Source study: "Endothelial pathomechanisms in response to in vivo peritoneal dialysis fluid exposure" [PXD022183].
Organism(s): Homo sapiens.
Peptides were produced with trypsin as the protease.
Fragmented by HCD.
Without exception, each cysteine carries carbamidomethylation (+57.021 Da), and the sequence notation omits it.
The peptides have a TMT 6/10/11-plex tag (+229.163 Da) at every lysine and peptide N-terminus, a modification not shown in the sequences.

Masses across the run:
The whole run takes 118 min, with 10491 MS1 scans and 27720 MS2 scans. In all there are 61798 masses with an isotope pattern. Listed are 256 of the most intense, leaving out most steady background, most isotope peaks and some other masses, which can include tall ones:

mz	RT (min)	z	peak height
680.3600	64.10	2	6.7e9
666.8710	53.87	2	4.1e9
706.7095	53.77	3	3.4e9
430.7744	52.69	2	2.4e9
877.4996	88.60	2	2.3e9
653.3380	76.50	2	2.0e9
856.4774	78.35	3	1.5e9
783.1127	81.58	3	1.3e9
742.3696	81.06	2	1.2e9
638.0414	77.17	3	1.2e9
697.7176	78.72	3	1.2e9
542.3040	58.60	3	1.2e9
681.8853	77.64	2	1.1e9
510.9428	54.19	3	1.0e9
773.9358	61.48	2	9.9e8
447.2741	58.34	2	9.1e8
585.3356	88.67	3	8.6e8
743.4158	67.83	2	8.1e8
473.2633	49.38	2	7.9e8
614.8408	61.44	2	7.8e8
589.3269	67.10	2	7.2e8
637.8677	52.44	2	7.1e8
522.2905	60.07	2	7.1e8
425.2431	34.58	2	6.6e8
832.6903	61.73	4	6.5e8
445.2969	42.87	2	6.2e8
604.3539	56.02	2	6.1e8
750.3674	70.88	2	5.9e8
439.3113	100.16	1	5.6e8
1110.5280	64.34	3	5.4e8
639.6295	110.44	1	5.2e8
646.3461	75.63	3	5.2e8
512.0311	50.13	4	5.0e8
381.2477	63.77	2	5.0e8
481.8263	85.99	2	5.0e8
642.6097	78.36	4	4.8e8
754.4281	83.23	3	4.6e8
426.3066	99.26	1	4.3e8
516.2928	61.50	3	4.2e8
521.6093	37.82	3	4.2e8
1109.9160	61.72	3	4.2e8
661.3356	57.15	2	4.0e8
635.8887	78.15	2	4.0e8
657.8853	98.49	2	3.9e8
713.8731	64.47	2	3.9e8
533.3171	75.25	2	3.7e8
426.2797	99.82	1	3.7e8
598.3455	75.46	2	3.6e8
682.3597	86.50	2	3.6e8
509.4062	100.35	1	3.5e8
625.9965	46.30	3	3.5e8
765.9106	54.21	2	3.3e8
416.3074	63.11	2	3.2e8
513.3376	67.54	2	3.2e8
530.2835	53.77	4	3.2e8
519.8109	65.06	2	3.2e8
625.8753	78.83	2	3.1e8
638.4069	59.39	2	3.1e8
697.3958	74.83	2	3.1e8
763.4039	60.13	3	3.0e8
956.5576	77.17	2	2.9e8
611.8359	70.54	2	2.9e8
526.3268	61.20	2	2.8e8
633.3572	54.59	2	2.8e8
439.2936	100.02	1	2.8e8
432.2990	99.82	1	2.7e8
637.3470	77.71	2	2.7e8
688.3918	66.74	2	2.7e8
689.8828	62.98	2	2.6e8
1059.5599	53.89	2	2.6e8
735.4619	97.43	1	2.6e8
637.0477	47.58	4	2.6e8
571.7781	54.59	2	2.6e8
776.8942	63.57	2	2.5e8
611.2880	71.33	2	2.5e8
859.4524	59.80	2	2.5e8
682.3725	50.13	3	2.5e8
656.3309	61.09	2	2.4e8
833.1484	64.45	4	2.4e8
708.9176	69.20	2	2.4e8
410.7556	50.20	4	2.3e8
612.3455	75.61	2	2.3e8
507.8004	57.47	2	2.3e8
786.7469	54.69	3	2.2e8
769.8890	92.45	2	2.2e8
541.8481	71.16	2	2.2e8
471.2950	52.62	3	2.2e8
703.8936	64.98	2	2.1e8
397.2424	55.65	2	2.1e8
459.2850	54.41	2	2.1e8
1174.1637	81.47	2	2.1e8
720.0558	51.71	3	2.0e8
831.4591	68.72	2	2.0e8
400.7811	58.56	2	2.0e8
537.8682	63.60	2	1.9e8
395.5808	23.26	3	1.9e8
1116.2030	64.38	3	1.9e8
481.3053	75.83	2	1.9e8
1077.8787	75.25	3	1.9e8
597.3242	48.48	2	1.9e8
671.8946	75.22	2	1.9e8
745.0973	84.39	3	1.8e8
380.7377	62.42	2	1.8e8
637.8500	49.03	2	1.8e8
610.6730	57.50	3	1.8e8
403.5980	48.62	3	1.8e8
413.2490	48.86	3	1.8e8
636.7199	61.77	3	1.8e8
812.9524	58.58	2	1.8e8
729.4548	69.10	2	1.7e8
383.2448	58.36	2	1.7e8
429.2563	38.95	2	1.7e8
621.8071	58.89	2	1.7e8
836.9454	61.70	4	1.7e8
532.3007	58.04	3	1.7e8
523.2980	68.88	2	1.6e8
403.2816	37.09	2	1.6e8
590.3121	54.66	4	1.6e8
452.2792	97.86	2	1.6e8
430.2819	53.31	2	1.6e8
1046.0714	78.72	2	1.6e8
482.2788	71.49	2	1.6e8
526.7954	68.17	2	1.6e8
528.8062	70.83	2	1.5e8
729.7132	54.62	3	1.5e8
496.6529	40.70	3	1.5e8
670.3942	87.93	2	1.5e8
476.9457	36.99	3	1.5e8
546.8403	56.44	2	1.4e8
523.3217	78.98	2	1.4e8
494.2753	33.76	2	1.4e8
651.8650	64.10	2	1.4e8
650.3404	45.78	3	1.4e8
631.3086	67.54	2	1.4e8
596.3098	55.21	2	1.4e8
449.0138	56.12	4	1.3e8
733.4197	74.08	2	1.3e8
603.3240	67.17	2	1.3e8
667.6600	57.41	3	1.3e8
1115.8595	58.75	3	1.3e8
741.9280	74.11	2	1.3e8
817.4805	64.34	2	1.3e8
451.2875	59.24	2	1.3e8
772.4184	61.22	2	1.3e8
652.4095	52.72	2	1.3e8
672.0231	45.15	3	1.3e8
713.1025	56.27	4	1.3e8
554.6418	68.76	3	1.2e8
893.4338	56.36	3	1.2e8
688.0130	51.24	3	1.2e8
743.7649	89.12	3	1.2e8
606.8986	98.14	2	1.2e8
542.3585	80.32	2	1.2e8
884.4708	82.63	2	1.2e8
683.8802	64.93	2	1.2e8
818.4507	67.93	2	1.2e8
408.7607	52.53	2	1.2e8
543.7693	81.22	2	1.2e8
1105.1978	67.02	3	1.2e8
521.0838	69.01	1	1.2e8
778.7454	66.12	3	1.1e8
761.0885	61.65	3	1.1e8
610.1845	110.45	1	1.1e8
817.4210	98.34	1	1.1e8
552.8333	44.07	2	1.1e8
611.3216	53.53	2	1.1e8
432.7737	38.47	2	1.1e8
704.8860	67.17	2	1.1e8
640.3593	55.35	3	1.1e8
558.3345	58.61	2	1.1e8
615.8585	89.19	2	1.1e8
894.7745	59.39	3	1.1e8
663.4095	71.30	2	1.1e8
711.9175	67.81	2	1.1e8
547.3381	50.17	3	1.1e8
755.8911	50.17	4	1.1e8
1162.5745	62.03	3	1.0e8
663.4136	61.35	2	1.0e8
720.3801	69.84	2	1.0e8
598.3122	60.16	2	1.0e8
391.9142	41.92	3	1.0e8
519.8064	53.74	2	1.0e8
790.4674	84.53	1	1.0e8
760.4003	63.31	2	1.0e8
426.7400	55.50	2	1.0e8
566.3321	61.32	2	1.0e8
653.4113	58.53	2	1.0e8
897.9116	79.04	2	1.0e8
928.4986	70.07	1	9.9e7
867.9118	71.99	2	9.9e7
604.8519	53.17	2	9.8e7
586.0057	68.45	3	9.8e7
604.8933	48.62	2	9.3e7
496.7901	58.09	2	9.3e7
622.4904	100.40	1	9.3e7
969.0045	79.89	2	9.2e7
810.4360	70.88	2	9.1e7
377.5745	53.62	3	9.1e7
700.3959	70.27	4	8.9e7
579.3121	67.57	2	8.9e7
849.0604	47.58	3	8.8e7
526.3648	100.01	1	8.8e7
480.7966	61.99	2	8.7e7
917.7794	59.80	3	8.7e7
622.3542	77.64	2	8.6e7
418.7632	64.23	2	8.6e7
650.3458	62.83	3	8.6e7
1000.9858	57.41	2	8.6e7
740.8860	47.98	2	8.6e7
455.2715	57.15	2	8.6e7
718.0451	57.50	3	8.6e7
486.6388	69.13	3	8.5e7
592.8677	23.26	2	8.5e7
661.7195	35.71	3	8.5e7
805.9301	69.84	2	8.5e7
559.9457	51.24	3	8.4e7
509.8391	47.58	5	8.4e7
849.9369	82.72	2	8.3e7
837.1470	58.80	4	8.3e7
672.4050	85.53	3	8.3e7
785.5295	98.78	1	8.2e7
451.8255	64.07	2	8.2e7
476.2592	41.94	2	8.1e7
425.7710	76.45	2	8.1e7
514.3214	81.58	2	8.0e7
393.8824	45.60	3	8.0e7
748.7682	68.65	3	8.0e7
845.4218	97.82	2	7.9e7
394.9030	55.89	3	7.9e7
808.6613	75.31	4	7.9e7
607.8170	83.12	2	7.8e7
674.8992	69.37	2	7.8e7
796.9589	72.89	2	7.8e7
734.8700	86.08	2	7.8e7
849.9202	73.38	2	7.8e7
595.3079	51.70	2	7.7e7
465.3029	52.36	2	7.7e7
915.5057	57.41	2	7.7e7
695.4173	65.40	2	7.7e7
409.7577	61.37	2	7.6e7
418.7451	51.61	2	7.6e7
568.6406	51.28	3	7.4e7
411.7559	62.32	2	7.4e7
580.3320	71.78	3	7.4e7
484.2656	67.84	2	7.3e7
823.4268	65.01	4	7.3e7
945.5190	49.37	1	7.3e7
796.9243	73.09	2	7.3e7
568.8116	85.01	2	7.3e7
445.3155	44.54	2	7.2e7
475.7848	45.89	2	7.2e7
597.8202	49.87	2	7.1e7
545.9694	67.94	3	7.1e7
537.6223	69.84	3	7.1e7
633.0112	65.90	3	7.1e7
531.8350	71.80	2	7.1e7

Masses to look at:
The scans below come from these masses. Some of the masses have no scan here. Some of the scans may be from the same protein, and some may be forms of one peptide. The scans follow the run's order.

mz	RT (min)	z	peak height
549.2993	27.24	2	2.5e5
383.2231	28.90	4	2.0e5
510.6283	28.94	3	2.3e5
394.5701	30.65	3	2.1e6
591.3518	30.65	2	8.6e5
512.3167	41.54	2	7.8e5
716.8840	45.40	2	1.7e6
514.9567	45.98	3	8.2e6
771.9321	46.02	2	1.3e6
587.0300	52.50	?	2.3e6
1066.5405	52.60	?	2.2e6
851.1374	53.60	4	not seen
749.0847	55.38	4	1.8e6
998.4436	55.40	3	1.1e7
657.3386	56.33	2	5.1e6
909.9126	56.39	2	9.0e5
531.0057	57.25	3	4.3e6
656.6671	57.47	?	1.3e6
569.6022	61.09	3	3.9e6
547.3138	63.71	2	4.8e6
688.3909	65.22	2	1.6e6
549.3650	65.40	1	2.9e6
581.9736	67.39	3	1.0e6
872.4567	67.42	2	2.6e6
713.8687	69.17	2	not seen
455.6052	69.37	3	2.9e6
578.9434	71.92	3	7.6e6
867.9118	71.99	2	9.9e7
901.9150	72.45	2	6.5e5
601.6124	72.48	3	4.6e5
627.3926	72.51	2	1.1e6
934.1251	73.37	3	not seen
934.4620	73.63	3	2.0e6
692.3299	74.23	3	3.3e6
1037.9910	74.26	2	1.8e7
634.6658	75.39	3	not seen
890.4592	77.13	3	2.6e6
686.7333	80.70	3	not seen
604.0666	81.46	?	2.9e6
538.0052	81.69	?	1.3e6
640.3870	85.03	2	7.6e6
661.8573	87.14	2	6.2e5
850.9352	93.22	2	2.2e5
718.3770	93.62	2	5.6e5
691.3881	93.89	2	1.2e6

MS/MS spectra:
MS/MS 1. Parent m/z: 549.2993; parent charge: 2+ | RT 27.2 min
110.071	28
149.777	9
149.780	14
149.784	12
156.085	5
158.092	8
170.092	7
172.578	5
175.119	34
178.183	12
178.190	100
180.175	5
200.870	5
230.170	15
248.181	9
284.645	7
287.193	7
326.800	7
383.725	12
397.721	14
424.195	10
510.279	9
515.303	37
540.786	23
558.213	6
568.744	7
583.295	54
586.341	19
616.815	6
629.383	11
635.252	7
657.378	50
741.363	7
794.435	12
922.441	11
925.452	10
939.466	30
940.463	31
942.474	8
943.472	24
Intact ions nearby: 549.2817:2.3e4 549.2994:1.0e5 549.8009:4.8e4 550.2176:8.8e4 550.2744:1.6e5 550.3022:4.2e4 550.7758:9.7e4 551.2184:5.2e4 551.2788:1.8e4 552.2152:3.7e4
Fragment assignments:
110.071: imm. H
158.092: y1-NH3
175.119: y1
230.170: whole tag
287.193: b1
397.721: b6++
424.195: y3-NH3
515.303: b3
540.786: prec-NH3++
583.295: y5
586.341: b4
629.383: a5
657.378: b5
794.435: b6
Proposed sequence: GLDAAHER
Confidence: high, 98%
From: Synemin (SYNM, O15061)

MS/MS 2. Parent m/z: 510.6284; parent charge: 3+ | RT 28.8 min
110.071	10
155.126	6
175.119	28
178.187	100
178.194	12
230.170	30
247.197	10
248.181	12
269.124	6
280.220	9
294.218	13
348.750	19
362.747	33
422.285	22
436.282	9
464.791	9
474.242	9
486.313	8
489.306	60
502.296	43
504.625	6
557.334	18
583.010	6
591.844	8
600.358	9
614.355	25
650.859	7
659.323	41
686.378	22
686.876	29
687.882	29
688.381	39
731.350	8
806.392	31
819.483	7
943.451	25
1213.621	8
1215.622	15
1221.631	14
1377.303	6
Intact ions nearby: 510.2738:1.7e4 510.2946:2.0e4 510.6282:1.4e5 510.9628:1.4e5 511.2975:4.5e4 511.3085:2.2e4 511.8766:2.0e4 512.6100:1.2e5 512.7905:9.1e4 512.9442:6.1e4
Fragment assignments:
110.071: imm. H
175.119: y1
230.170: whole tag
294.218: b1++
362.747: b2++
436.282: b3++
464.791: b4++
474.242: y4
504.625: prec-H2O+++
557.334: b7++
614.355: b8++
659.323: y7
806.392: y8
943.451: y9
Proposed sequence: KHFGAGGNQR
Confidence: high, 99%
From: Vacuolar protein sorting-associated protein 35 (VPS35, Q96QK1)

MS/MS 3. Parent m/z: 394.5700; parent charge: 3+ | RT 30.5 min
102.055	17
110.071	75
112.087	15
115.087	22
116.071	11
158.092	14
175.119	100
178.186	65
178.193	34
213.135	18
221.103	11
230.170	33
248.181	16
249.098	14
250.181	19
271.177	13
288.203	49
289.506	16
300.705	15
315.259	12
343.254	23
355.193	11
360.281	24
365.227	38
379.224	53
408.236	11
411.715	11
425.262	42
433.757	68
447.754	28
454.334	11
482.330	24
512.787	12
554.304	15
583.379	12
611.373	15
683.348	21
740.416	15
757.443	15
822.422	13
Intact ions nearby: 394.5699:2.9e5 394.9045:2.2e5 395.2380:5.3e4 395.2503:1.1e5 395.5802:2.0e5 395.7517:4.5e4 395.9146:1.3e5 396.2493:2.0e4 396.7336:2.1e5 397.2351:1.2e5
Fragment assignments:
102.055: imm. E
110.071: imm. H
112.087: imm. R-NH3
158.092: y1-NH3
175.119: y1
213.135: y3++
230.170: whole tag
250.181: b2++
271.177: y2-NH3
288.203: y2
315.259: a1
343.254: b1
379.224: b4++
408.236: y3-NH3
411.715: y6-NH3++
425.262: y3
447.754: b5++
482.330: b2-NH3
554.304: y4
611.373: b3-NH3
683.348: y5
740.416: b4-NH3
757.443: b4
822.422: y6-NH3
Proposed sequence: LREEHIR
Confidence: high, 99%
From: Collagen alpha-6(VI) chain (COL6A6, A6NMZ7) (or a close relative)

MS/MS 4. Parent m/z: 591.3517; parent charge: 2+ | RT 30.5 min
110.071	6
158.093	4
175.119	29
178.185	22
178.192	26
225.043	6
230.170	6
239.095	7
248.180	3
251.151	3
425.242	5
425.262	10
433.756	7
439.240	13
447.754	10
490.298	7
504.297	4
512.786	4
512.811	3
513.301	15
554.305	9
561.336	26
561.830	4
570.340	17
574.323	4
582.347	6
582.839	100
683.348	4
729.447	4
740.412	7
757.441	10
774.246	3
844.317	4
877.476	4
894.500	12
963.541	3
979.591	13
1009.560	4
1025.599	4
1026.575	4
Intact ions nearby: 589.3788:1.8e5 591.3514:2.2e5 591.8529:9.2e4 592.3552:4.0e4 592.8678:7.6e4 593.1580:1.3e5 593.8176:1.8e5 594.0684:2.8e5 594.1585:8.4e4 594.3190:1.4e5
Same neutral mass as scan 3, at another charge and at about the same time. Shared peaks include that scan's b4, b5++, y1, y3, y4 and y5.
Fragment assignments:
110.071: imm. H
158.093: y1-NH3
175.119: y1
230.170: whole tag
251.151: internal HI
425.262: y3
439.240: b5-NH3++
447.754: b5++
504.297: b6++
554.305: y4
582.347: prec-H2O++
582.839: prec-NH3++
683.348: y5
729.447: a4
740.412: b4-NH3
757.441: b4
877.476: b5-NH3
894.500: b5
Proposed sequence: LREEHIR
Confidence: fairly high, 95%
From: Collagen alpha-6(VI) chain (COL6A6, A6NMZ7) (or a close relative)

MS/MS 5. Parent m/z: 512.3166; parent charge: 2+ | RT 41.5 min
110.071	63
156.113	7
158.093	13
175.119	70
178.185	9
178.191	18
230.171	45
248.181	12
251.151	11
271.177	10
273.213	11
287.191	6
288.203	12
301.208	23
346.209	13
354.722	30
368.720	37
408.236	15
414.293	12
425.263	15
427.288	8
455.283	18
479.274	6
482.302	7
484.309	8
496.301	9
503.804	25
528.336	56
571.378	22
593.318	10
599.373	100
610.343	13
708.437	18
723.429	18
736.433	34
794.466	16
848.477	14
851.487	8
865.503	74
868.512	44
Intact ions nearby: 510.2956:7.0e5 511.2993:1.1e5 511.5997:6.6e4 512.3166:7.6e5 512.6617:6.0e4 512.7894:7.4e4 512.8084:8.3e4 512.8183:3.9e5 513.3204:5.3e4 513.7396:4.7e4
Fragment assignments:
110.071: imm. H
158.093: y1-NH3
175.119: y1
230.171: whole tag
251.151: internal HL
271.177: y2-NH3
273.213: a1
288.203: y2
301.208: b1
368.720: b5++
408.236: y3-NH3
414.293: b2
425.263: y3
479.274: y4-NH3
496.301: y4
503.804: prec-NH3++
528.336: b3
571.378: a4
593.318: y5-NH3
599.373: b4
610.343: y5
708.437: a5
723.429: y6
736.433: b5
Proposed sequence: ALNAHLR
Confidence: high, 98%
From: Probable D-lactate dehydrogenase, mitochondrial (LDHD, Q86WU2)

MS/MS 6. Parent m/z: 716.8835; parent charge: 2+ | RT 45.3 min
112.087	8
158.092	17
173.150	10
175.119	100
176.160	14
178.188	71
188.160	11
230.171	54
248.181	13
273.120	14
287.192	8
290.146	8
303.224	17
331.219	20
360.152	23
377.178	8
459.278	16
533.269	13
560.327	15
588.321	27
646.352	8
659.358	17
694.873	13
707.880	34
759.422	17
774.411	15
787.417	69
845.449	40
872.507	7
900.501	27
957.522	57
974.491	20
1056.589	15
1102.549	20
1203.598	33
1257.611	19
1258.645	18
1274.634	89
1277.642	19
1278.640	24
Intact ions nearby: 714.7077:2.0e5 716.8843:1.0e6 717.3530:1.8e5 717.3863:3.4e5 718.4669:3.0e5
Fragment assignments:
112.087: imm. R-NH3
158.092: y1-NH3
175.119: y1
230.171: whole tag
273.120: y2-NH3
290.146: y2
303.224: a1
331.219: b1
360.152: y3-NH3
377.178: y3
459.278: b2
533.269: y5
560.327: a3
588.321: b3
646.352: y6
659.358: b4
707.880: prec-H2O++
759.422: a6
774.411: y8
787.417: b6
845.449: y9
872.507: a7
900.501: b7
957.522: b8
974.491: y10
1056.589: b9
1102.549: y11
1258.645: b11
Proposed sequence: TQEAGALGVSDR
Confidence: high, 99%
From: Synemin (SYNM, O15061)

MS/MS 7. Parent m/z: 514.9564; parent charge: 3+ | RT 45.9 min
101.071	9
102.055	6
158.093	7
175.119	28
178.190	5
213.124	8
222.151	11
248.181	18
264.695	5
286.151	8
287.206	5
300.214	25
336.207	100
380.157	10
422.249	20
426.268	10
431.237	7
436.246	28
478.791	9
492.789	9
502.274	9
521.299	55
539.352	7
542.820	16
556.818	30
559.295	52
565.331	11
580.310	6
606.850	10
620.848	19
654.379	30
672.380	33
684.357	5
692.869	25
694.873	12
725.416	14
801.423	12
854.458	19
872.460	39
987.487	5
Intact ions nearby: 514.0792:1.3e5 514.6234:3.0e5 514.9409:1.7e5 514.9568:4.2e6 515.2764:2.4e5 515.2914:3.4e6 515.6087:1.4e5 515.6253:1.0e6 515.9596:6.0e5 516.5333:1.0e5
Fragment assignments:
101.071: imm. Q
102.055: imm. E
158.093: y1-NH3
175.119: y1
222.151: b2++
286.151: y2-NH3
336.207: b4++
426.268: b2-NH3
431.237: y3
436.246: b6++
492.789: b7++
502.274: y4
521.299: b8++
539.352: b3-NH3
556.818: b9++
559.295: y5
620.848: b10++
654.379: b4-NH3
672.380: y6
725.416: b5-NH3
801.423: y7
854.458: b6-NH3
872.460: y8
987.487: y9
Proposed sequence: GRLDAELGAQQR
Confidence: high, 99%
From: Synemin (SYNM, O15061)

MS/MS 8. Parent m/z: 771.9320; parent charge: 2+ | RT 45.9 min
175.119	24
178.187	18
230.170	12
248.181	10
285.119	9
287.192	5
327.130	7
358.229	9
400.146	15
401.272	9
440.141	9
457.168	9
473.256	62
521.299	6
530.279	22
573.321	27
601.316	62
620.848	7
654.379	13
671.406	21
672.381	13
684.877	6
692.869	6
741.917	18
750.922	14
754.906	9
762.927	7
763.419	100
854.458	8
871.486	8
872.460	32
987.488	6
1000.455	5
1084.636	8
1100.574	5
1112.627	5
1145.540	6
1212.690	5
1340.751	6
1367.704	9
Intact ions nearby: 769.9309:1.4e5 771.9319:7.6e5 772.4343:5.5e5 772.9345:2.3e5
Same neutral mass as scan 7, in a different charge state and at about the same time. The peaks in common include scan 7's b8++, b10++, y1, y6, y8 and y9.
Fragment assignments:
175.119: y1
230.170: whole tag
287.192: b1
521.299: b8++
620.848: b10++
654.379: b4-NH3
671.406: b4
672.381: y6
684.877: b11++
762.927: prec-H2O++
763.419: prec-NH3++
854.458: b6-NH3
871.486: b6
872.460: y8
987.488: y9
1084.636: a9
1100.574: y10
1112.627: b9
Proposed sequence: GRLDAELGAQQR
Confidence: high, 99%
From: Synemin (SYNM, O15061)

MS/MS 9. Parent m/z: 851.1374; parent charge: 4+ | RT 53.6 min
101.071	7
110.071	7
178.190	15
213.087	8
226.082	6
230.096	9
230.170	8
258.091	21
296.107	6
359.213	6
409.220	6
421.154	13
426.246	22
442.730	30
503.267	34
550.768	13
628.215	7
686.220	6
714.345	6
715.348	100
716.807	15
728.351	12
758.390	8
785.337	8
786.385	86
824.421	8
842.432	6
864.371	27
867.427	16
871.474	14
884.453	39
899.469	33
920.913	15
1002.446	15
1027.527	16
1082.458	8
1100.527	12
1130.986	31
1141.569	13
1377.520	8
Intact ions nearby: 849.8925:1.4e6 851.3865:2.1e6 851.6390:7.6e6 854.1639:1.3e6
Fragment assignments:
101.071: imm. Q
110.071: imm. H
213.087: internal PD
230.096: internal PC-CO
230.170: whole tag
258.091: internal PC
359.213: b1
409.220: y4-NH3
421.154: internal PCY
426.246: y4
442.730: y8++
503.267: b3
550.768: y10++
715.348: b5
716.807: y13++
758.390: a6
785.337: y14++
786.385: b6
864.371: y16++
867.427: y8-NH3
871.474: a7
884.453: y8
899.469: b7
920.913: y17++
1002.446: y18++
1027.527: b8
1082.458: y19++
1100.527: y10
1130.986: y20++
1141.569: b9
Proposed sequence: EGSPDALQNPCYIGTHGCDTN(+0.98)AACRPGPR
Confidence: high, 99%
From: Nidogen-1 (NID1, P14543)

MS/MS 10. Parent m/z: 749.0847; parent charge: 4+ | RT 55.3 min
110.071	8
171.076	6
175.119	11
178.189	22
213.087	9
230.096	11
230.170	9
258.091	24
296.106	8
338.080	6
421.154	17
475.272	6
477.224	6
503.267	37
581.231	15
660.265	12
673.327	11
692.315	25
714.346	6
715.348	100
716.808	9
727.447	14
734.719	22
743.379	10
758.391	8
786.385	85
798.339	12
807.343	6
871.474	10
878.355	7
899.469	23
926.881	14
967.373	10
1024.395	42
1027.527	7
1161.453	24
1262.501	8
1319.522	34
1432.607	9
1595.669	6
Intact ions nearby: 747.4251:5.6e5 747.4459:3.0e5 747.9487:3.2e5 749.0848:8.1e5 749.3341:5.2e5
Relative to scan 9, this peptide measures about 408.21 Da lighter. Recurring here: scan 9's b3, b5, b6, b7 and b8. Shifted by that mass, divided by the ion's charge: that scan's y10 to 692.315 (y6 here), y14++ to 581.231 (y10++ here), y16++ to 660.265 (y12++ here), y17++ to 716.808 (y13++ here), y18++ to 798.339 (y14++ here).
Fragment assignments:
110.071: imm. H
175.119: y1
213.087: internal PD
230.096: internal PC-CO
230.170: whole tag
258.091: internal PC
421.154: internal PCY
475.272: a3
477.224: y4
503.267: b3
581.231: y10++
660.265: y12++
692.315: y6
715.348: b5
716.808: y13++
758.391: a6
786.385: b6
798.339: y14++
807.343: y7
871.474: a7
878.355: y15++
899.469: b7
926.881: y16++
967.373: y8
1024.395: y9
1027.527: b8
1161.453: y10
1262.501: y11
1319.522: y12
1432.607: y13
1595.669: y14
Proposed sequence: EGSPDALQNPCYIGTHGCDTNAACR
Confidence: high, 99%
From: Nidogen-1 (NID1, P14543)

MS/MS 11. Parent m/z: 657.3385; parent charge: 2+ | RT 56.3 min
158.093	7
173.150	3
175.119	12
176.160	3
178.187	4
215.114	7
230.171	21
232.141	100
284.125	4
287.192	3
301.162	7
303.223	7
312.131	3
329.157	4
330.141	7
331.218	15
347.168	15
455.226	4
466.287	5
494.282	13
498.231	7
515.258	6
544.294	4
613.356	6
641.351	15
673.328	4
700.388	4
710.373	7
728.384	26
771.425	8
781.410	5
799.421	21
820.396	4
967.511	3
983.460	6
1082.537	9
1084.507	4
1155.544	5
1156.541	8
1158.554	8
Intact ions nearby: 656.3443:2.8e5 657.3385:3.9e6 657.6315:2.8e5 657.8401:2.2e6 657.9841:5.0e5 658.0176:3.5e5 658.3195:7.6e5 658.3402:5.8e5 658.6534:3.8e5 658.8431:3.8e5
Fragment assignments:
158.093: y1-NH3
175.119: y1
215.114: y2-NH3
230.171: whole tag
232.141: y2
284.125: internal PAN(+0.98)
303.223: a1
329.157: y3-H2O
330.141: y3-NH3
331.218: b1
347.168: y3
466.287: a2
494.282: b2
498.231: y5-NH3
515.258: y5
613.356: a3
641.351: b3
673.328: y7
700.388: a4
710.373: b4-H2O
728.384: b4
771.425: a5
781.410: b5-H2O
799.421: b5
820.396: y8
967.511: b7
983.460: y9
1082.537: b8
Proposed sequence: TYFSAPAN(+0.98)GR
Confidence: high, 99%
From: Collagen alpha-6(VI) chain (COL6A6, A6NMZ7)

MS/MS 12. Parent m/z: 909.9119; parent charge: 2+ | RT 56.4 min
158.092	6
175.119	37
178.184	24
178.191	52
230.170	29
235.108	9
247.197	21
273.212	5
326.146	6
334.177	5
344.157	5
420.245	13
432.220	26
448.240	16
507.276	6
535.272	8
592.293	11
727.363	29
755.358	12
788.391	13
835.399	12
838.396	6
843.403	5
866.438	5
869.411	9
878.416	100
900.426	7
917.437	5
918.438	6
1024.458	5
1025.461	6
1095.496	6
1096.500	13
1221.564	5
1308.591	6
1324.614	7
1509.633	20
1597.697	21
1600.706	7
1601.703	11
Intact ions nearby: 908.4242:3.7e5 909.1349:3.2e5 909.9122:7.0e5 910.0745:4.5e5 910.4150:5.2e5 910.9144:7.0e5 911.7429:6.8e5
Fragment assignments:
158.092: y1-NH3
175.119: y1
230.170: whole tag
344.157: y3-NH3
420.245: a1
432.220: y4
448.240: b1
507.276: a2
535.272: b2
592.293: b3
727.363: a4
755.358: b4
788.391: y8
838.396: b5-CH4SO
917.437: y9
918.438: y9 M+1
1024.458: b7-CH4SO
1025.461: b7-CH4SO M+1
1095.496: b8-CH4SO
Proposed sequence: W(+31.99)SGYM(+15.99)EGAVEAGER
Confidence: fairly high, 90%
From: Amine oxidase [flavin-containing] A (MAOA, P21397) (or a close relative)

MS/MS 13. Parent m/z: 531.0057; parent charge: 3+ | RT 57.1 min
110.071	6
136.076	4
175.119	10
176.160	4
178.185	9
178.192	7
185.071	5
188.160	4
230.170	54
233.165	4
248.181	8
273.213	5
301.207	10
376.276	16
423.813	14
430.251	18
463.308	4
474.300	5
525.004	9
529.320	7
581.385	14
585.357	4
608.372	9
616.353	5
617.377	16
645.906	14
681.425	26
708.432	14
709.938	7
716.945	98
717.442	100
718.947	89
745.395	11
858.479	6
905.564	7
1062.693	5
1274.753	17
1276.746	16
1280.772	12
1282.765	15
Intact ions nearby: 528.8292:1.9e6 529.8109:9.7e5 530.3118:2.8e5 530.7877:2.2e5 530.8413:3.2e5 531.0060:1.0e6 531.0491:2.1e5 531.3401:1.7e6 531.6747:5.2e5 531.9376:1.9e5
Fragment assignments:
230.170: whole tag
376.276: y1
423.813: y3++
525.004: prec-H2O+++
608.372: b7++
616.353: b4
745.395: b5
858.479: b6
Proposed sequence: VTDAEIKK
Confidence: fairly high, 90%
From: KAT8 regulatory NSL complex subunit 1-like protein (KANSL1L, A0AUZ9)

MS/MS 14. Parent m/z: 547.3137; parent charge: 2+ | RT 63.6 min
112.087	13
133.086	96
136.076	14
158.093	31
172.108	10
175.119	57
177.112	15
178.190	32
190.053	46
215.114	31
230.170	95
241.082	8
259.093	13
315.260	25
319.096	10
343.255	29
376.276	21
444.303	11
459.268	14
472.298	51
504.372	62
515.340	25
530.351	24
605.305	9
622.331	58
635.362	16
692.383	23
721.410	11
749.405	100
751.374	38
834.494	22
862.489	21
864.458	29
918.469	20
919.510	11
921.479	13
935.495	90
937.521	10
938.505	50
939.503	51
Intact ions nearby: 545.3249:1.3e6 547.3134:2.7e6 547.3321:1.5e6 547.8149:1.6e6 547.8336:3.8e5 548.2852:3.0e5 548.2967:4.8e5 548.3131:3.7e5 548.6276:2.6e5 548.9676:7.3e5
Fragment assignments:
112.087: imm. R-NH3
136.076: imm. Y
158.093: y1-NH3
175.119: y1
215.114: y2-NH3
230.170: whole tag
315.260: a1
343.255: b1
444.303: a2
459.268: y5
472.298: b2
605.305: y6-NH3
622.331: y6
635.362: b3
692.383: b4
721.410: a5
749.405: b5
751.374: y7
834.494: a6
862.489: b6
919.510: b7
Proposed sequence: LEYGGLGR
Confidence: high, 99%
From: Carboxymethylenebutenolidase homolog (CMBL, Q96DG6)

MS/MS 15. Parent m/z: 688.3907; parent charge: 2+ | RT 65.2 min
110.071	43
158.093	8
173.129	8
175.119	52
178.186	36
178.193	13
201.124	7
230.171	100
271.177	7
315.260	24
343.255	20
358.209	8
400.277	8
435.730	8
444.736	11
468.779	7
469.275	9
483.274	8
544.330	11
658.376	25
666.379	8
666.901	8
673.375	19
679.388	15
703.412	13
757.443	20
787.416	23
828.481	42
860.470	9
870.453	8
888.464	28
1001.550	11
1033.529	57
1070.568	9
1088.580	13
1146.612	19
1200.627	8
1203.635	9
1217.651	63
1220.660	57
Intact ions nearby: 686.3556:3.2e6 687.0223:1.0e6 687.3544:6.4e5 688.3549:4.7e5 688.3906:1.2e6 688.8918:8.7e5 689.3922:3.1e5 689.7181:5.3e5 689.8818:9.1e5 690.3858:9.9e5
Fragment assignments:
158.093: y1-NH3
175.119: y1
230.171: whole tag
271.177: y2-NH3
315.260: a1
343.255: b1
358.209: y3-NH3
400.277: b2
544.330: b4
673.375: b5
679.388: prec-H2O++
703.412: y6
787.416: b6
860.470: a7
870.453: b7-H2O
888.464: b7
1001.550: b8
1033.529: y10
1070.568: b9-H2O
1088.580: b9
Proposed sequence: IGGSENTLSLR
Confidence: high, 99%
From: 2-oxoglutarate dehydrogenase-like, mitochondrial (OGDHL, Q9ULD0)

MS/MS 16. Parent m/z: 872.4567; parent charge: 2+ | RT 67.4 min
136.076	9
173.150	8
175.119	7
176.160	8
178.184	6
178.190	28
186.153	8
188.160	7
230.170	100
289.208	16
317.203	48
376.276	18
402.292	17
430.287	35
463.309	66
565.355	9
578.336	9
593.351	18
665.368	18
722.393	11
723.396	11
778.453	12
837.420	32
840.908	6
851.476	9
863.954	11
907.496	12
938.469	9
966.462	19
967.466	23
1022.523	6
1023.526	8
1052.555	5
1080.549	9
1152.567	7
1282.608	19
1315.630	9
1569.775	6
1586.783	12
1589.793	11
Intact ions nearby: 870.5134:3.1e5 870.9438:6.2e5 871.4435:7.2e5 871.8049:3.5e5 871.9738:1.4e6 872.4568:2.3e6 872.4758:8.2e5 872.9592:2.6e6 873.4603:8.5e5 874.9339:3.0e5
Fragment assignments:
136.076: imm. Y
230.170: whole tag
289.208: a1
317.203: b1
376.276: y1
402.292: a2
430.287: b2
463.309: y2
565.355: a3
578.336: y3
593.351: b3
665.368: y4
722.393: b4
778.453: y5
837.420: b5
907.496: y6
938.469: a6
966.462: b6
967.466: b6 M+1
1022.523: y7
Proposed sequence: SLYEDEISDSK
Confidence: high, 99%
From: Vacuolar protein sorting-associated protein 35 (VPS35, Q96QK1)

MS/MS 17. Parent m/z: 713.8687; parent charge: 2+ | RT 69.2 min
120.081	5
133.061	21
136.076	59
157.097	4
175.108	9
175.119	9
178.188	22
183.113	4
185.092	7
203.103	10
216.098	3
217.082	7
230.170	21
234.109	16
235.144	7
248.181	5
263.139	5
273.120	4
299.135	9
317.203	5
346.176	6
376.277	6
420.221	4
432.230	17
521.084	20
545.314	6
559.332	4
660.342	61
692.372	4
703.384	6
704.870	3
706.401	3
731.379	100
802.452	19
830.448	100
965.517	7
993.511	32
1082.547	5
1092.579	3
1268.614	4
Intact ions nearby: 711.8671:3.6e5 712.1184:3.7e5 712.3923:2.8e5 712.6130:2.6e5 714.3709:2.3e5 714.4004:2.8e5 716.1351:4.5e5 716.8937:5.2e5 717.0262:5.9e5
Fragment assignments:
133.061: y1
136.076: imm. Y
175.108: internal TT-CO
185.092: internal TT-H2O
203.103: internal TT
216.098: y2-H2O
217.082: y2-NH3
230.170: whole tag
234.109: y2
235.144: internal VY-CO
263.139: internal VY
317.203: b1
432.230: b2
545.314: b3
660.342: b4
703.384: a5
731.379: b5
802.452: a6
830.448: b6
965.517: a7
993.511: b7
1092.579: b8
Proposed sequence: SDIDAVYVTTN
Confidence: high, 99%
From: Nidogen-1 (NID1, P14543)

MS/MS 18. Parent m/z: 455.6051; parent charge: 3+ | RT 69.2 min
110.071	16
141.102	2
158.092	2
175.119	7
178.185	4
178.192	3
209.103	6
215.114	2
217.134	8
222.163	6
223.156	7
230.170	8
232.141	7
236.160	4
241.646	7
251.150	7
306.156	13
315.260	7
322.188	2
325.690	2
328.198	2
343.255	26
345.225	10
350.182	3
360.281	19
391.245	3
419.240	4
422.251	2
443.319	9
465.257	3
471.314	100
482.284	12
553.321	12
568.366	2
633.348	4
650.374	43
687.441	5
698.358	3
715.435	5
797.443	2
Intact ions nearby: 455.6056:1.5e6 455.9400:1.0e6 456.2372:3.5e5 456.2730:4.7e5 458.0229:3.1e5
Fragment assignments:
110.071: imm. H
158.092: y1-NH3
175.119: y1
209.103: internal AH
215.114: y2-NH3
223.156: internal HI-CO
230.170: whole tag
232.141: y2
241.646: y4++
251.150: internal HI
306.156: internal PAH
315.260: a1
322.188: internal AHI
325.690: y6++
328.198: y3-NH3
343.255: b1
345.225: y3
419.240: internal PAHI
443.319: a2
465.257: y4-NH3
471.314: b2
482.284: y4
553.321: y5
568.366: b3
633.348: y6-NH3
650.374: y6
687.441: a4
715.435: b4
797.443: y7
Proposed sequence: LQPFPAHIGR
Confidence: high, 99%
From: ARF GTPase-activating protein GIT2 (GIT2, Q14161)

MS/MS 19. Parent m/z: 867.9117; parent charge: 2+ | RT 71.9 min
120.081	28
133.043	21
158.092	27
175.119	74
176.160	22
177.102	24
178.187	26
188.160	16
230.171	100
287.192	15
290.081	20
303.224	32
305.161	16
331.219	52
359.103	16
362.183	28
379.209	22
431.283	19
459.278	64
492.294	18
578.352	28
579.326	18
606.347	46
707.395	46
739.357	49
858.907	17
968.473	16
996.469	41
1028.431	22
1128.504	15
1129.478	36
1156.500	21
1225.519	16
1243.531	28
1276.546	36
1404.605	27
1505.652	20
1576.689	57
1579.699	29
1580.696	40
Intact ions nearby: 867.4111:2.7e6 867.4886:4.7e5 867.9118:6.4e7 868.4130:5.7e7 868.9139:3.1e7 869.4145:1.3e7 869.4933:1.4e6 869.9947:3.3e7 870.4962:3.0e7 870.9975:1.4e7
Fragment assignments:
120.081: imm. F
133.043: imm. C(cam)
158.092: y1-NH3
175.119: y1
230.171: whole tag
290.081: internal CE
303.224: a1
305.161: y2-NH3
331.219: b1
362.183: y3-NH3
379.209: y3
431.283: a2
459.278: b2
492.294: y4
578.352: a3
579.326: y5
606.347: b3
707.395: b4
739.357: y6
858.907: prec-H2O++
968.473: a6
996.469: b6
1028.431: y8
1128.504: a7
1129.478: y9
1156.500: b7
1225.519: b8-H2O
1243.531: b8
1276.546: y10
1404.605: y11
Proposed sequence: TQFTCECSIGFR
Confidence: high, 99%
From: Nidogen-1 (NID1, P14543)

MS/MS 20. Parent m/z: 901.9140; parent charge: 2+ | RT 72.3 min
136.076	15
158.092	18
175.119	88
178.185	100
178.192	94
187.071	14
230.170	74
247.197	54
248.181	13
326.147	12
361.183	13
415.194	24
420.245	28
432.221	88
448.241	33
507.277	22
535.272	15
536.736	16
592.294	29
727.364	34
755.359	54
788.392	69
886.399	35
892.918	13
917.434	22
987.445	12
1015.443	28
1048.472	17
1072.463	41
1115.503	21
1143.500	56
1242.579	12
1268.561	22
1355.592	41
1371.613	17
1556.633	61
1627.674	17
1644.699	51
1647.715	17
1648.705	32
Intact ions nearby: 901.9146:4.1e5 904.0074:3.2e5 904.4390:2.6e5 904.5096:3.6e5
Against scan 12, the neutral mass is about 16.00 Da lighter. Shared peaks include scan 12's b1, b2, b3, b4, y1, y4, y8 and y9.
Fragment assignments:
136.076: imm. Y
158.092: y1-NH3
175.119: y1
187.071: internal EG
230.170: whole tag
361.183: y3
415.194: y4-NH3
420.245: a1
432.221: y4
448.241: b1
507.277: a2
535.272: b2
592.294: b3
727.364: a4
755.359: b4
788.392: y8
886.399: b5
892.918: prec-H2O++
917.434: y9
987.445: a6
1015.443: b6
1048.472: y10
1072.463: b7
1115.503: a8
1143.500: b8
1242.579: b9
1268.561: y12
1355.592: y13
1371.613: b10
Proposed sequence: W(+31.99)SGYMEGAVEAGER
Confidence: fairly high, 90%
From: Amine oxidase [flavin-containing] A (MAOA, P21397) (or a close relative)

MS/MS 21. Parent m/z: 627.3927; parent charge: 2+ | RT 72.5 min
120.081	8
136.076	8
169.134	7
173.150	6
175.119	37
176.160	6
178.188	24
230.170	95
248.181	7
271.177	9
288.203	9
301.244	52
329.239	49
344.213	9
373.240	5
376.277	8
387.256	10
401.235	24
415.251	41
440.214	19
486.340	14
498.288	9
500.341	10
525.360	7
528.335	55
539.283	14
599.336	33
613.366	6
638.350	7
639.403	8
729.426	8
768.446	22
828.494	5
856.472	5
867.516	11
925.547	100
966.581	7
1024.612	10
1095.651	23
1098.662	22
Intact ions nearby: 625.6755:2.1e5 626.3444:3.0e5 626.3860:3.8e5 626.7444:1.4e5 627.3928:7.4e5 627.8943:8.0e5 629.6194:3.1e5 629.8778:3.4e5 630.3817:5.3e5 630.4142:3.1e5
Fragment assignments:
175.119: y1
230.170: whole tag
271.177: y2-NH3
288.203: y2
301.244: a1
329.239: b1
440.214: internal PVNE
486.340: y4
525.360: b3
539.283: internal PVNEV
638.350: internal PVNEVV
639.403: b4
729.426: y6
768.446: b5
828.494: y7
867.516: b6
925.547: y8
966.581: b7
Proposed sequence: VPVNEVVIR
Confidence: high, 99%
From: Pentatricopeptide repeat-containing protein 1, mitochondrial (PTCD1, O75127)

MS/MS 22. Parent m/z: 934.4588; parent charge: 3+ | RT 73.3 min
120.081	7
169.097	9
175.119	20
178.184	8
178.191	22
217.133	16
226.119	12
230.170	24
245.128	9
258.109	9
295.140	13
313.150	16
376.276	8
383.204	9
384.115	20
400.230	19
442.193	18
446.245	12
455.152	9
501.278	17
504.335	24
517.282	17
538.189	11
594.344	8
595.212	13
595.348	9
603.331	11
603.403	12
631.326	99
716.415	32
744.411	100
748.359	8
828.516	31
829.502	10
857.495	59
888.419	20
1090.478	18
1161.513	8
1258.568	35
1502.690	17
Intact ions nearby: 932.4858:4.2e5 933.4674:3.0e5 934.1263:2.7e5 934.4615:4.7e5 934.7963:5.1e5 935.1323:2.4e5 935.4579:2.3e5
Fragment assignments:
120.081: imm. F
169.097: internal PA
175.119: y1
217.133: internal PF-CO
226.119: internal PQ
230.170: whole tag
245.128: internal PF
258.109: internal QE
295.140: internal PSQ-H2O
313.150: internal PSQ
383.204: y3-NH3
400.230: y3
442.193: internal PSQE
446.245: b2
501.278: y4
517.282: b3
603.331: a4
631.326: b4
716.415: a5
744.411: b5
829.502: a6
857.495: b6
888.419: y8
1090.478: y10
1161.513: y11
1258.568: y12
1502.690: y14
Proposed sequence: SEANLIPSQEPFPASDNSGETPQR via the M+1 peak
Confidence: high, 99%
From: Acetyl-CoA carboxylase 2 (ACACB, O00763)

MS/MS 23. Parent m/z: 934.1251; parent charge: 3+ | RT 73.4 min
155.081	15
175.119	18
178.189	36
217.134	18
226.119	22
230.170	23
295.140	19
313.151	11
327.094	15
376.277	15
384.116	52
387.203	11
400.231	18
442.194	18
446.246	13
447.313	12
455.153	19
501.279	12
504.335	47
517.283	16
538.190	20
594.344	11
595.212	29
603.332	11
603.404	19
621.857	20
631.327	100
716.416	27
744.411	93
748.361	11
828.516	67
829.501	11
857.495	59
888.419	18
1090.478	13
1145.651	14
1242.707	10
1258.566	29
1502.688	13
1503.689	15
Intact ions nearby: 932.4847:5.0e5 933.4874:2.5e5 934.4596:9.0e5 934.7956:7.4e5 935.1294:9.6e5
Fragment assignments:
175.119: y1
226.119: internal PQ
230.170: whole tag
295.140: internal PSQ-H2O
313.151: internal PSQ
400.231: y3
442.194: internal PSQE
446.246: b2
501.279: y4
517.283: b3
603.332: a4
631.327: b4
716.416: a5
744.411: b5
829.501: a6
857.495: b6
888.419: y8
1090.478: y10
1258.566: y12
1502.688: y14
1503.689: y14 M+1
Proposed sequence: SEANLIPSQEPFPASDNSGETPQR
Confidence: high, 99%
From: Acetyl-CoA carboxylase 2 (ACACB, O00763)

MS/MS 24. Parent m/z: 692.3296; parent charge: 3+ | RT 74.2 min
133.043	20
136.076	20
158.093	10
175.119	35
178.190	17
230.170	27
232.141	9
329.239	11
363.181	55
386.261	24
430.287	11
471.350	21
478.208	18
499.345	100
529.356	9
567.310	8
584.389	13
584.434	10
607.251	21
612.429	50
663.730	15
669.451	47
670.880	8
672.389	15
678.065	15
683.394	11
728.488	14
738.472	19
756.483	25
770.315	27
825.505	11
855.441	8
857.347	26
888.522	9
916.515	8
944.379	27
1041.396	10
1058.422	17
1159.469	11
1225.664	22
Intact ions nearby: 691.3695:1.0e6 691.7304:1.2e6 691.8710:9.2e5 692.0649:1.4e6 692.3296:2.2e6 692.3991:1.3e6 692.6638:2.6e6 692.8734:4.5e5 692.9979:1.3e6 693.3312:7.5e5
Fragment assignments:
133.043: imm. C(cam)
136.076: imm. Y
158.093: y1-NH3
175.119: y1
230.170: whole tag
232.141: y2
329.239: b1
363.181: y3
386.261: b2
471.350: a3
478.208: y4
499.345: b3
584.434: a4
607.251: y5
612.429: b4
669.451: b5
728.488: a6
738.472: b6-H2O
756.483: b6
770.315: y6
857.347: y7
888.522: a7
916.515: b7
944.379: y8
1041.396: y9-NH3
1058.422: y9
1159.469: y10
Proposed sequence: VGLIGSCTNSSYEDMGR
Confidence: high, 99%
From: Aconitate hydratase, mitochondrial (ACO2, Q99798)

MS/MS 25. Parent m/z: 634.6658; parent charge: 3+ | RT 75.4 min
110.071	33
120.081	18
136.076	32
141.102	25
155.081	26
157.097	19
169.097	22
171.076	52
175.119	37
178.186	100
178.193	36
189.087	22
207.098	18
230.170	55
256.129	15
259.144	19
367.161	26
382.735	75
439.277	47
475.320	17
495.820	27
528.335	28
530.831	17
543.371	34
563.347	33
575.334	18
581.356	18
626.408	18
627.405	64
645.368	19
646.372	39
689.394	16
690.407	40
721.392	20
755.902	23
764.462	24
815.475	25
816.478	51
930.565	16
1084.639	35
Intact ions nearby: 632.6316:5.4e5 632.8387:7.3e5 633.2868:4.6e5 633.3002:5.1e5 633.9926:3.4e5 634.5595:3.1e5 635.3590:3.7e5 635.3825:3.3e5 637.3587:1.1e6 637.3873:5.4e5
Fragment assignments:
110.071: imm. H
189.087: y2-H2O
207.098: y2
230.170: whole tag
256.129: internal SPA
382.735: b5++
439.277: b6++
495.820: b7++
528.335: b3
627.405: b4
764.462: b5
Proposed sequence: AQVVHLLSTM(+15.99)DSPAST
Confidence: fairly high, 90%
From: Acetyl-CoA carboxylase 2 (ACACB, O00763)

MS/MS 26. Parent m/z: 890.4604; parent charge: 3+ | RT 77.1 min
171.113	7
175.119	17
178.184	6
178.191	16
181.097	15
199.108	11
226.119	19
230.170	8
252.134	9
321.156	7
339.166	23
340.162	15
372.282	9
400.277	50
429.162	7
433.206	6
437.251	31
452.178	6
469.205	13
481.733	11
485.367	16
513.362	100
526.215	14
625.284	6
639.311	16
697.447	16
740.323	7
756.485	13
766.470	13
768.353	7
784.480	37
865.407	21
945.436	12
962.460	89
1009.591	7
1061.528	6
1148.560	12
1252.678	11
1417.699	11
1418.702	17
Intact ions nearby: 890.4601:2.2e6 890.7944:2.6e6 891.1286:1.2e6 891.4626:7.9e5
Fragment assignments:
171.113: internal PT-CO
175.119: y1
181.097: internal PT-H2O
199.108: internal PT
226.119: internal PQ
230.170: whole tag
321.156: y2-NH3
340.162: internal PQN
372.282: a2
400.277: b2
429.162: internal PESD
433.206: y7++
437.251: y3
469.205: internal PQNE
481.733: y8++
485.367: a3
513.362: b3
526.215: internal PPESD
625.284: internal PPESDV
639.311: y5
697.447: b5
756.485: a6
766.470: b6-H2O
768.353: y6
784.480: b6
865.407: y7
945.436: y8-NH3
962.460: y8
1009.591: b8
1061.528: y9
1148.560: y10
1252.678: b10
1417.699: y13
1418.702: y13 M+1
Proposed sequence: GLIPSSPQNEPTASVPPESDVYR
Confidence: high, 99%
From: Isoform 2 of PDZ and LIM domain protein 3 (PDLIM3, Q53GG5-2)

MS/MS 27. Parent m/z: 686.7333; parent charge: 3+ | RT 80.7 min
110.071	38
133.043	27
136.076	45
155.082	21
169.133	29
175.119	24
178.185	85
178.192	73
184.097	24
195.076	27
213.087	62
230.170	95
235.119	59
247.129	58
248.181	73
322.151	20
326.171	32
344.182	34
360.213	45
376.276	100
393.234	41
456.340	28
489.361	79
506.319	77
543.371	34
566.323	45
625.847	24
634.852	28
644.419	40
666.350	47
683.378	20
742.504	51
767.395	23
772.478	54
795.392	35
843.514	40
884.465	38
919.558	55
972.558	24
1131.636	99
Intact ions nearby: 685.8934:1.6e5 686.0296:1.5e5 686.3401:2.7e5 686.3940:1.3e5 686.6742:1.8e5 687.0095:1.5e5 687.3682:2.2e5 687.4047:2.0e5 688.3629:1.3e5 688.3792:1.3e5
Fragment assignments:
230.170: whole tag
376.276: y1
456.340: b2
489.361: y2
543.371: b3
634.852: y10-H2O++
644.419: b4
742.504: y5
772.478: b5
843.514: b6
972.558: b7
Proposed sequence: LLSTQAEESQGPVLK
Confidence: high, 99%
From: Pro-interleukin-16 (IL16, Q14005)

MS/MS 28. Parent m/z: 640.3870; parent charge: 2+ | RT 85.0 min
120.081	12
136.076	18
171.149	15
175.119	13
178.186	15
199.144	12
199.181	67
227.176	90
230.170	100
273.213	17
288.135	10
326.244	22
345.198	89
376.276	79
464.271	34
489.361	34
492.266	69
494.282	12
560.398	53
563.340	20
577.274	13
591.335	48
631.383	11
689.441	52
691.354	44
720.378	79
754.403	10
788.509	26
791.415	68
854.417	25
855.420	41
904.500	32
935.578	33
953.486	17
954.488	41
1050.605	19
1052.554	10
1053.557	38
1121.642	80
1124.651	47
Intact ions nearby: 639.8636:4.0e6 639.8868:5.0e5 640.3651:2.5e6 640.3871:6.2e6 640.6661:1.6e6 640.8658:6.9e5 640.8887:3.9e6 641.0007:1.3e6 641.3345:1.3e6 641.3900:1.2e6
Fragment assignments:
120.081: imm. F
230.170: whole tag
345.198: b1
376.276: y1
464.271: a2
489.361: y2
492.266: b2
560.398: y3
563.340: a3
591.335: b3
631.383: prec-H2O++
689.441: y4
720.378: b4
788.509: y5
791.415: b5
904.500: b6
935.578: y6
Proposed sequence: DFVEALK
Confidence: high, 99%
From: Probable D-lactate dehydrogenase, mitochondrial (LDHD, Q86WU2)

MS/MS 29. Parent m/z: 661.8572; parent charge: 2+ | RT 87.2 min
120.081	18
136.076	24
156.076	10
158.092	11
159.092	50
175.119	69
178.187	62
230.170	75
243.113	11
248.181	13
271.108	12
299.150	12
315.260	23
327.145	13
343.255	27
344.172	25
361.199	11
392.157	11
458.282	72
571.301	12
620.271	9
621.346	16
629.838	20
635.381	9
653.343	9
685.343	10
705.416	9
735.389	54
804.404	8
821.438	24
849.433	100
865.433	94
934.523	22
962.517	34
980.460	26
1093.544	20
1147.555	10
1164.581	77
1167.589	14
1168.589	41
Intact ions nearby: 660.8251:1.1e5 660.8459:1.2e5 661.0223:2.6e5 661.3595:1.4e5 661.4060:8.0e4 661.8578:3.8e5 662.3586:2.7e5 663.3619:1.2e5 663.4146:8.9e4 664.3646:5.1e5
Fragment assignments:
136.076: imm. Y
158.092: y1-NH3
159.092: imm. W
175.119: y1
230.170: whole tag
315.260: a1
343.255: b1
344.172: y2-NH3
361.199: y2
392.157: internal YNN
458.282: b2
571.301: y4-NH3
621.346: b3
653.343: prec-NH3++
685.343: y5-NH3
735.389: b4
821.438: a5
849.433: b5
865.433: y6
934.523: a6
962.517: b6
980.460: y7
Proposed sequence: LDYNNLWR
Confidence: high, 99%
From: Amine oxidase [flavin-containing] A (MAOA, P21397)

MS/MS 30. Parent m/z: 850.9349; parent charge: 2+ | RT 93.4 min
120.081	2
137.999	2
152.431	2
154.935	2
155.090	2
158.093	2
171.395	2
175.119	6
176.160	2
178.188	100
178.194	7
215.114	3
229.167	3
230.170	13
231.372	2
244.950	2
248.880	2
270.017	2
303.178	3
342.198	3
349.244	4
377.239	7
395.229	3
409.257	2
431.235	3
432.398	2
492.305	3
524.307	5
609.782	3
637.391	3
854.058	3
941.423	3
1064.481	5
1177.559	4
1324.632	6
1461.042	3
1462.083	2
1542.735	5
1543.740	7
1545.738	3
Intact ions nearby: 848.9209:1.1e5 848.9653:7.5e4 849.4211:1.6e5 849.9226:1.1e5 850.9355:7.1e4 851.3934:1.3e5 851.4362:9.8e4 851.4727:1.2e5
Fragment assignments:
120.081: imm. F
158.093: y1-NH3
175.119: y1
215.114: y2-NH3
230.170: whole tag
303.178: y3
349.244: a1
377.239: b1
431.235: y5
524.307: b2
637.391: b3
1064.481: y11
1177.559: y12
1324.632: y13
Proposed sequence: FFLTCVSGEAGAGR
Confidence: fairly high, 90%
From: Tyrosine-protein kinase receptor Tie-1 (TIE1, P35590)

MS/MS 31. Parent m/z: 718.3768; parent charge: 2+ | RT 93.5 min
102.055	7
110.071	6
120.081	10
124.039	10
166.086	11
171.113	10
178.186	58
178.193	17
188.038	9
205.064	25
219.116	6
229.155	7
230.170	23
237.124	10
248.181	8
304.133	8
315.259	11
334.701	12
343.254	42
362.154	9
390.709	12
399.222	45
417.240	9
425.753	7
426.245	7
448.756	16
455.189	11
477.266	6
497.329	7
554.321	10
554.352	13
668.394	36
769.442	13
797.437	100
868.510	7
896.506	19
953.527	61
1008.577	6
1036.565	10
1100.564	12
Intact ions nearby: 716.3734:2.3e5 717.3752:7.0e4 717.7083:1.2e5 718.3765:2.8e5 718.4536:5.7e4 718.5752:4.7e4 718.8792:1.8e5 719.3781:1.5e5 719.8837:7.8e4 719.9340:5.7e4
Fragment assignments:
102.055: imm. E
120.081: imm. F
166.086: y1
171.113: internal VA
205.064: internal GM(+15.99)
230.170: whole tag
237.124: y2
304.133: internal VGM(+15.99)
315.259: a1
343.254: b1
455.189: internal PGGNE
497.329: b3
554.352: b4
668.394: b5
769.442: a6
797.437: b6
868.510: a7
896.506: b7
953.527: b8
1036.565: b9-CH4SO
1100.564: b9
Proposed sequence: LPGGNEVGM(+15.99)VAF
Confidence: high, 99%
From: Acetyl-CoA carboxylase 2 (ACACB, O00763)

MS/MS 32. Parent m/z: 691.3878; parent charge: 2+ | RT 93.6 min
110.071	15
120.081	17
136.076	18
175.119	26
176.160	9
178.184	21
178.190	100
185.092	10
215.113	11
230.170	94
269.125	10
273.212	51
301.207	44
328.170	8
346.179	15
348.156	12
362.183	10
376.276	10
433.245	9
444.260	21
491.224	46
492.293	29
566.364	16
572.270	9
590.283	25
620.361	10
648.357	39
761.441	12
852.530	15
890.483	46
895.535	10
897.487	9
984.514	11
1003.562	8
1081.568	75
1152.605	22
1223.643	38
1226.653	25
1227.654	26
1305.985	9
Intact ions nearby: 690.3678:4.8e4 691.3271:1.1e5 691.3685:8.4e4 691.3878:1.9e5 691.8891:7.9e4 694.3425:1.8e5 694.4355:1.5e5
Fragment assignments:
120.081: imm. F
136.076: imm. Y
175.119: y1
185.092: internal PS
215.113: y2-NH3
230.170: whole tag
273.212: a1
301.207: b1
348.156: internal PSY
362.183: y3-NH3
492.293: y4
590.283: internal PSYIE
620.361: a4
648.357: b4
761.441: b5
890.483: b6
897.487: y7
984.514: y8
1003.562: b7
1081.568: y9
Proposed sequence: APSYIEIFGR
Confidence: high, 99%
From: E3 ubiquitin-protein ligase UBR4 (UBR4, Q5T4S7)

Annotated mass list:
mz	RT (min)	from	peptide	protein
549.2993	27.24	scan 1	GLDAAHER	SYNM
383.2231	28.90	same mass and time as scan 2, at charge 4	KHFGAGGNQR	VPS35
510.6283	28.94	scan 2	KHFGAGGNQR	VPS35
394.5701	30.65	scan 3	LREEHIR	COL6A6 (or a close relative)
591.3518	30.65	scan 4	LREEHIR	COL6A6 (or a close relative)
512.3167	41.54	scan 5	ALNAHLR	LDHD
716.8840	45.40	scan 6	TQEAGALGVSDR	SYNM
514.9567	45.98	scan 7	GRLDAELGAQQR	SYNM
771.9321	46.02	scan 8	GRLDAELGAQQR	SYNM
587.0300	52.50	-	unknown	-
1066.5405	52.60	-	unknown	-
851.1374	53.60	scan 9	EGSPDALQNPCYIGTHGCDTN(+0.98)AACRPGPR	NID1
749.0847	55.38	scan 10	EGSPDALQNPCYIGTHGCDTNAACR	NID1
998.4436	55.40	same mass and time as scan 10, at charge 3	EGSPDALQNPCYIGTHGCDTNAACR	NID1
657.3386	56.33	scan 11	TYFSAPAN(+0.98)GR	COL6A6
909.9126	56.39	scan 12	W(+31.99)SGYM(+15.99)EGAVEAGER	MAOA (or a close relative)
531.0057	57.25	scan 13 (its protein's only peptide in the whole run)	VTDAEIKK	KANSL1L (rests on one peptide)
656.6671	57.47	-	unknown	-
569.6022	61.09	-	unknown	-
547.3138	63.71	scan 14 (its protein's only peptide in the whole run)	LEYGGLGR	CMBL (rests on one peptide)
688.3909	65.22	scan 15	IGGSENTLSLR	OGDHL
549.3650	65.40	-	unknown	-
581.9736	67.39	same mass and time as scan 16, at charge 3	SLYEDEISDSK	VPS35
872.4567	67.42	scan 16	SLYEDEISDSK	VPS35
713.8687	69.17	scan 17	SDIDAVYVTTN	NID1
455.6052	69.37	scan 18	LQPFPAHIGR	GIT2
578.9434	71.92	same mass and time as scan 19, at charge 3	TQFTCECSIGFR	NID1
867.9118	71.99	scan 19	TQFTCECSIGFR	NID1
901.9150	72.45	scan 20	W(+31.99)SGYMEGAVEAGER	MAOA (or a close relative)
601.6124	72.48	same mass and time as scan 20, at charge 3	W(+31.99)SGYMEGAVEAGER	MAOA (or a close relative)
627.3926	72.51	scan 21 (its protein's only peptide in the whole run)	VPVNEVVIR	PTCD1 (rests on one peptide)
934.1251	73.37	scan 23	SEANLIPSQEPFPASDNSGETPQR	ACACB
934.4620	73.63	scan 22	SEANLIPSQEPFPASDNSGETPQR via the M+1 peak	ACACB
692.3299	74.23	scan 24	VGLIGSCTNSSYEDMGR	ACO2
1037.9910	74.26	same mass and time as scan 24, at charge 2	VGLIGSCTNSSYEDMGR	ACO2
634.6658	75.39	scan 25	AQVVHLLSTM(+15.99)DSPAST	ACACB
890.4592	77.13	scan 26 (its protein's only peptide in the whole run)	GLIPSSPQNEPTASVPPESDVYR	PDLIM3 (rests on one peptide)
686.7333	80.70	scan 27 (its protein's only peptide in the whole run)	LLSTQAEESQGPVLK	IL16 (rests on one peptide)
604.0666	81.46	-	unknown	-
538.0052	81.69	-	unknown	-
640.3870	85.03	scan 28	DFVEALK	LDHD
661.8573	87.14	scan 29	LDYNNLWR	MAOA
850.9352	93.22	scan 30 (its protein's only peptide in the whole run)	FFLTCVSGEAGAGR	TIE1 (rests on one peptide)
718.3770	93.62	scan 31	LPGGNEVGM(+15.99)VAF	ACACB
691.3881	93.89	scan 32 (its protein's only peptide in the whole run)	APSYIEIFGR	UBR4 (rests on one peptide)

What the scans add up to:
- Scans 1, 6, 7 and 8: 3 peptides of Synemin (SYNM, O15061). These scans cover residues 107-118, 143-150 and 1476-1487 of its 1565 residues.
- Scans 2 and 16: 2 peptides of Vacuolar protein sorting-associated protein 35 (VPS35, Q96QK1). These scans cover residues 515-524 and 612-622 of its 796 residues.
- Scans 3, 4 and 11: 2 peptides of Collagen alpha-6(VI) chain (COL6A6, A6NMZ7). These scans cover residues 117-126 and 560-566 of its 2263 residues. 1 of the peptides could also come from a close relative.
- Scans 5 and 28: 2 peptides of Probable D-lactate dehydrogenase, mitochondrial (LDHD, Q86WU2). These scans cover residues 30-36 and 142-148 of its 507 residues.
- Scans 9, 10, 17 and 19: 4 peptides of Nidogen-1 (NID1, P14543). These scans cover residues 69-79 and 662-702 of its 1247 residues.
- Scans 12, 20 and 29: 2 peptides of Amine oxidase [flavin-containing] A (MAOA, P21397). These scans cover residues 122-129 and 441-454 of its 527 residues. 1 of the peptides could also come from a close relative.
- Scans 22, 23, 25 and 31: 3 peptides of Acetyl-CoA carboxylase 2 (ACACB, O00763). These scans cover residues 37-60, 1762-1773 and 2443-2458 of its 2458 residues.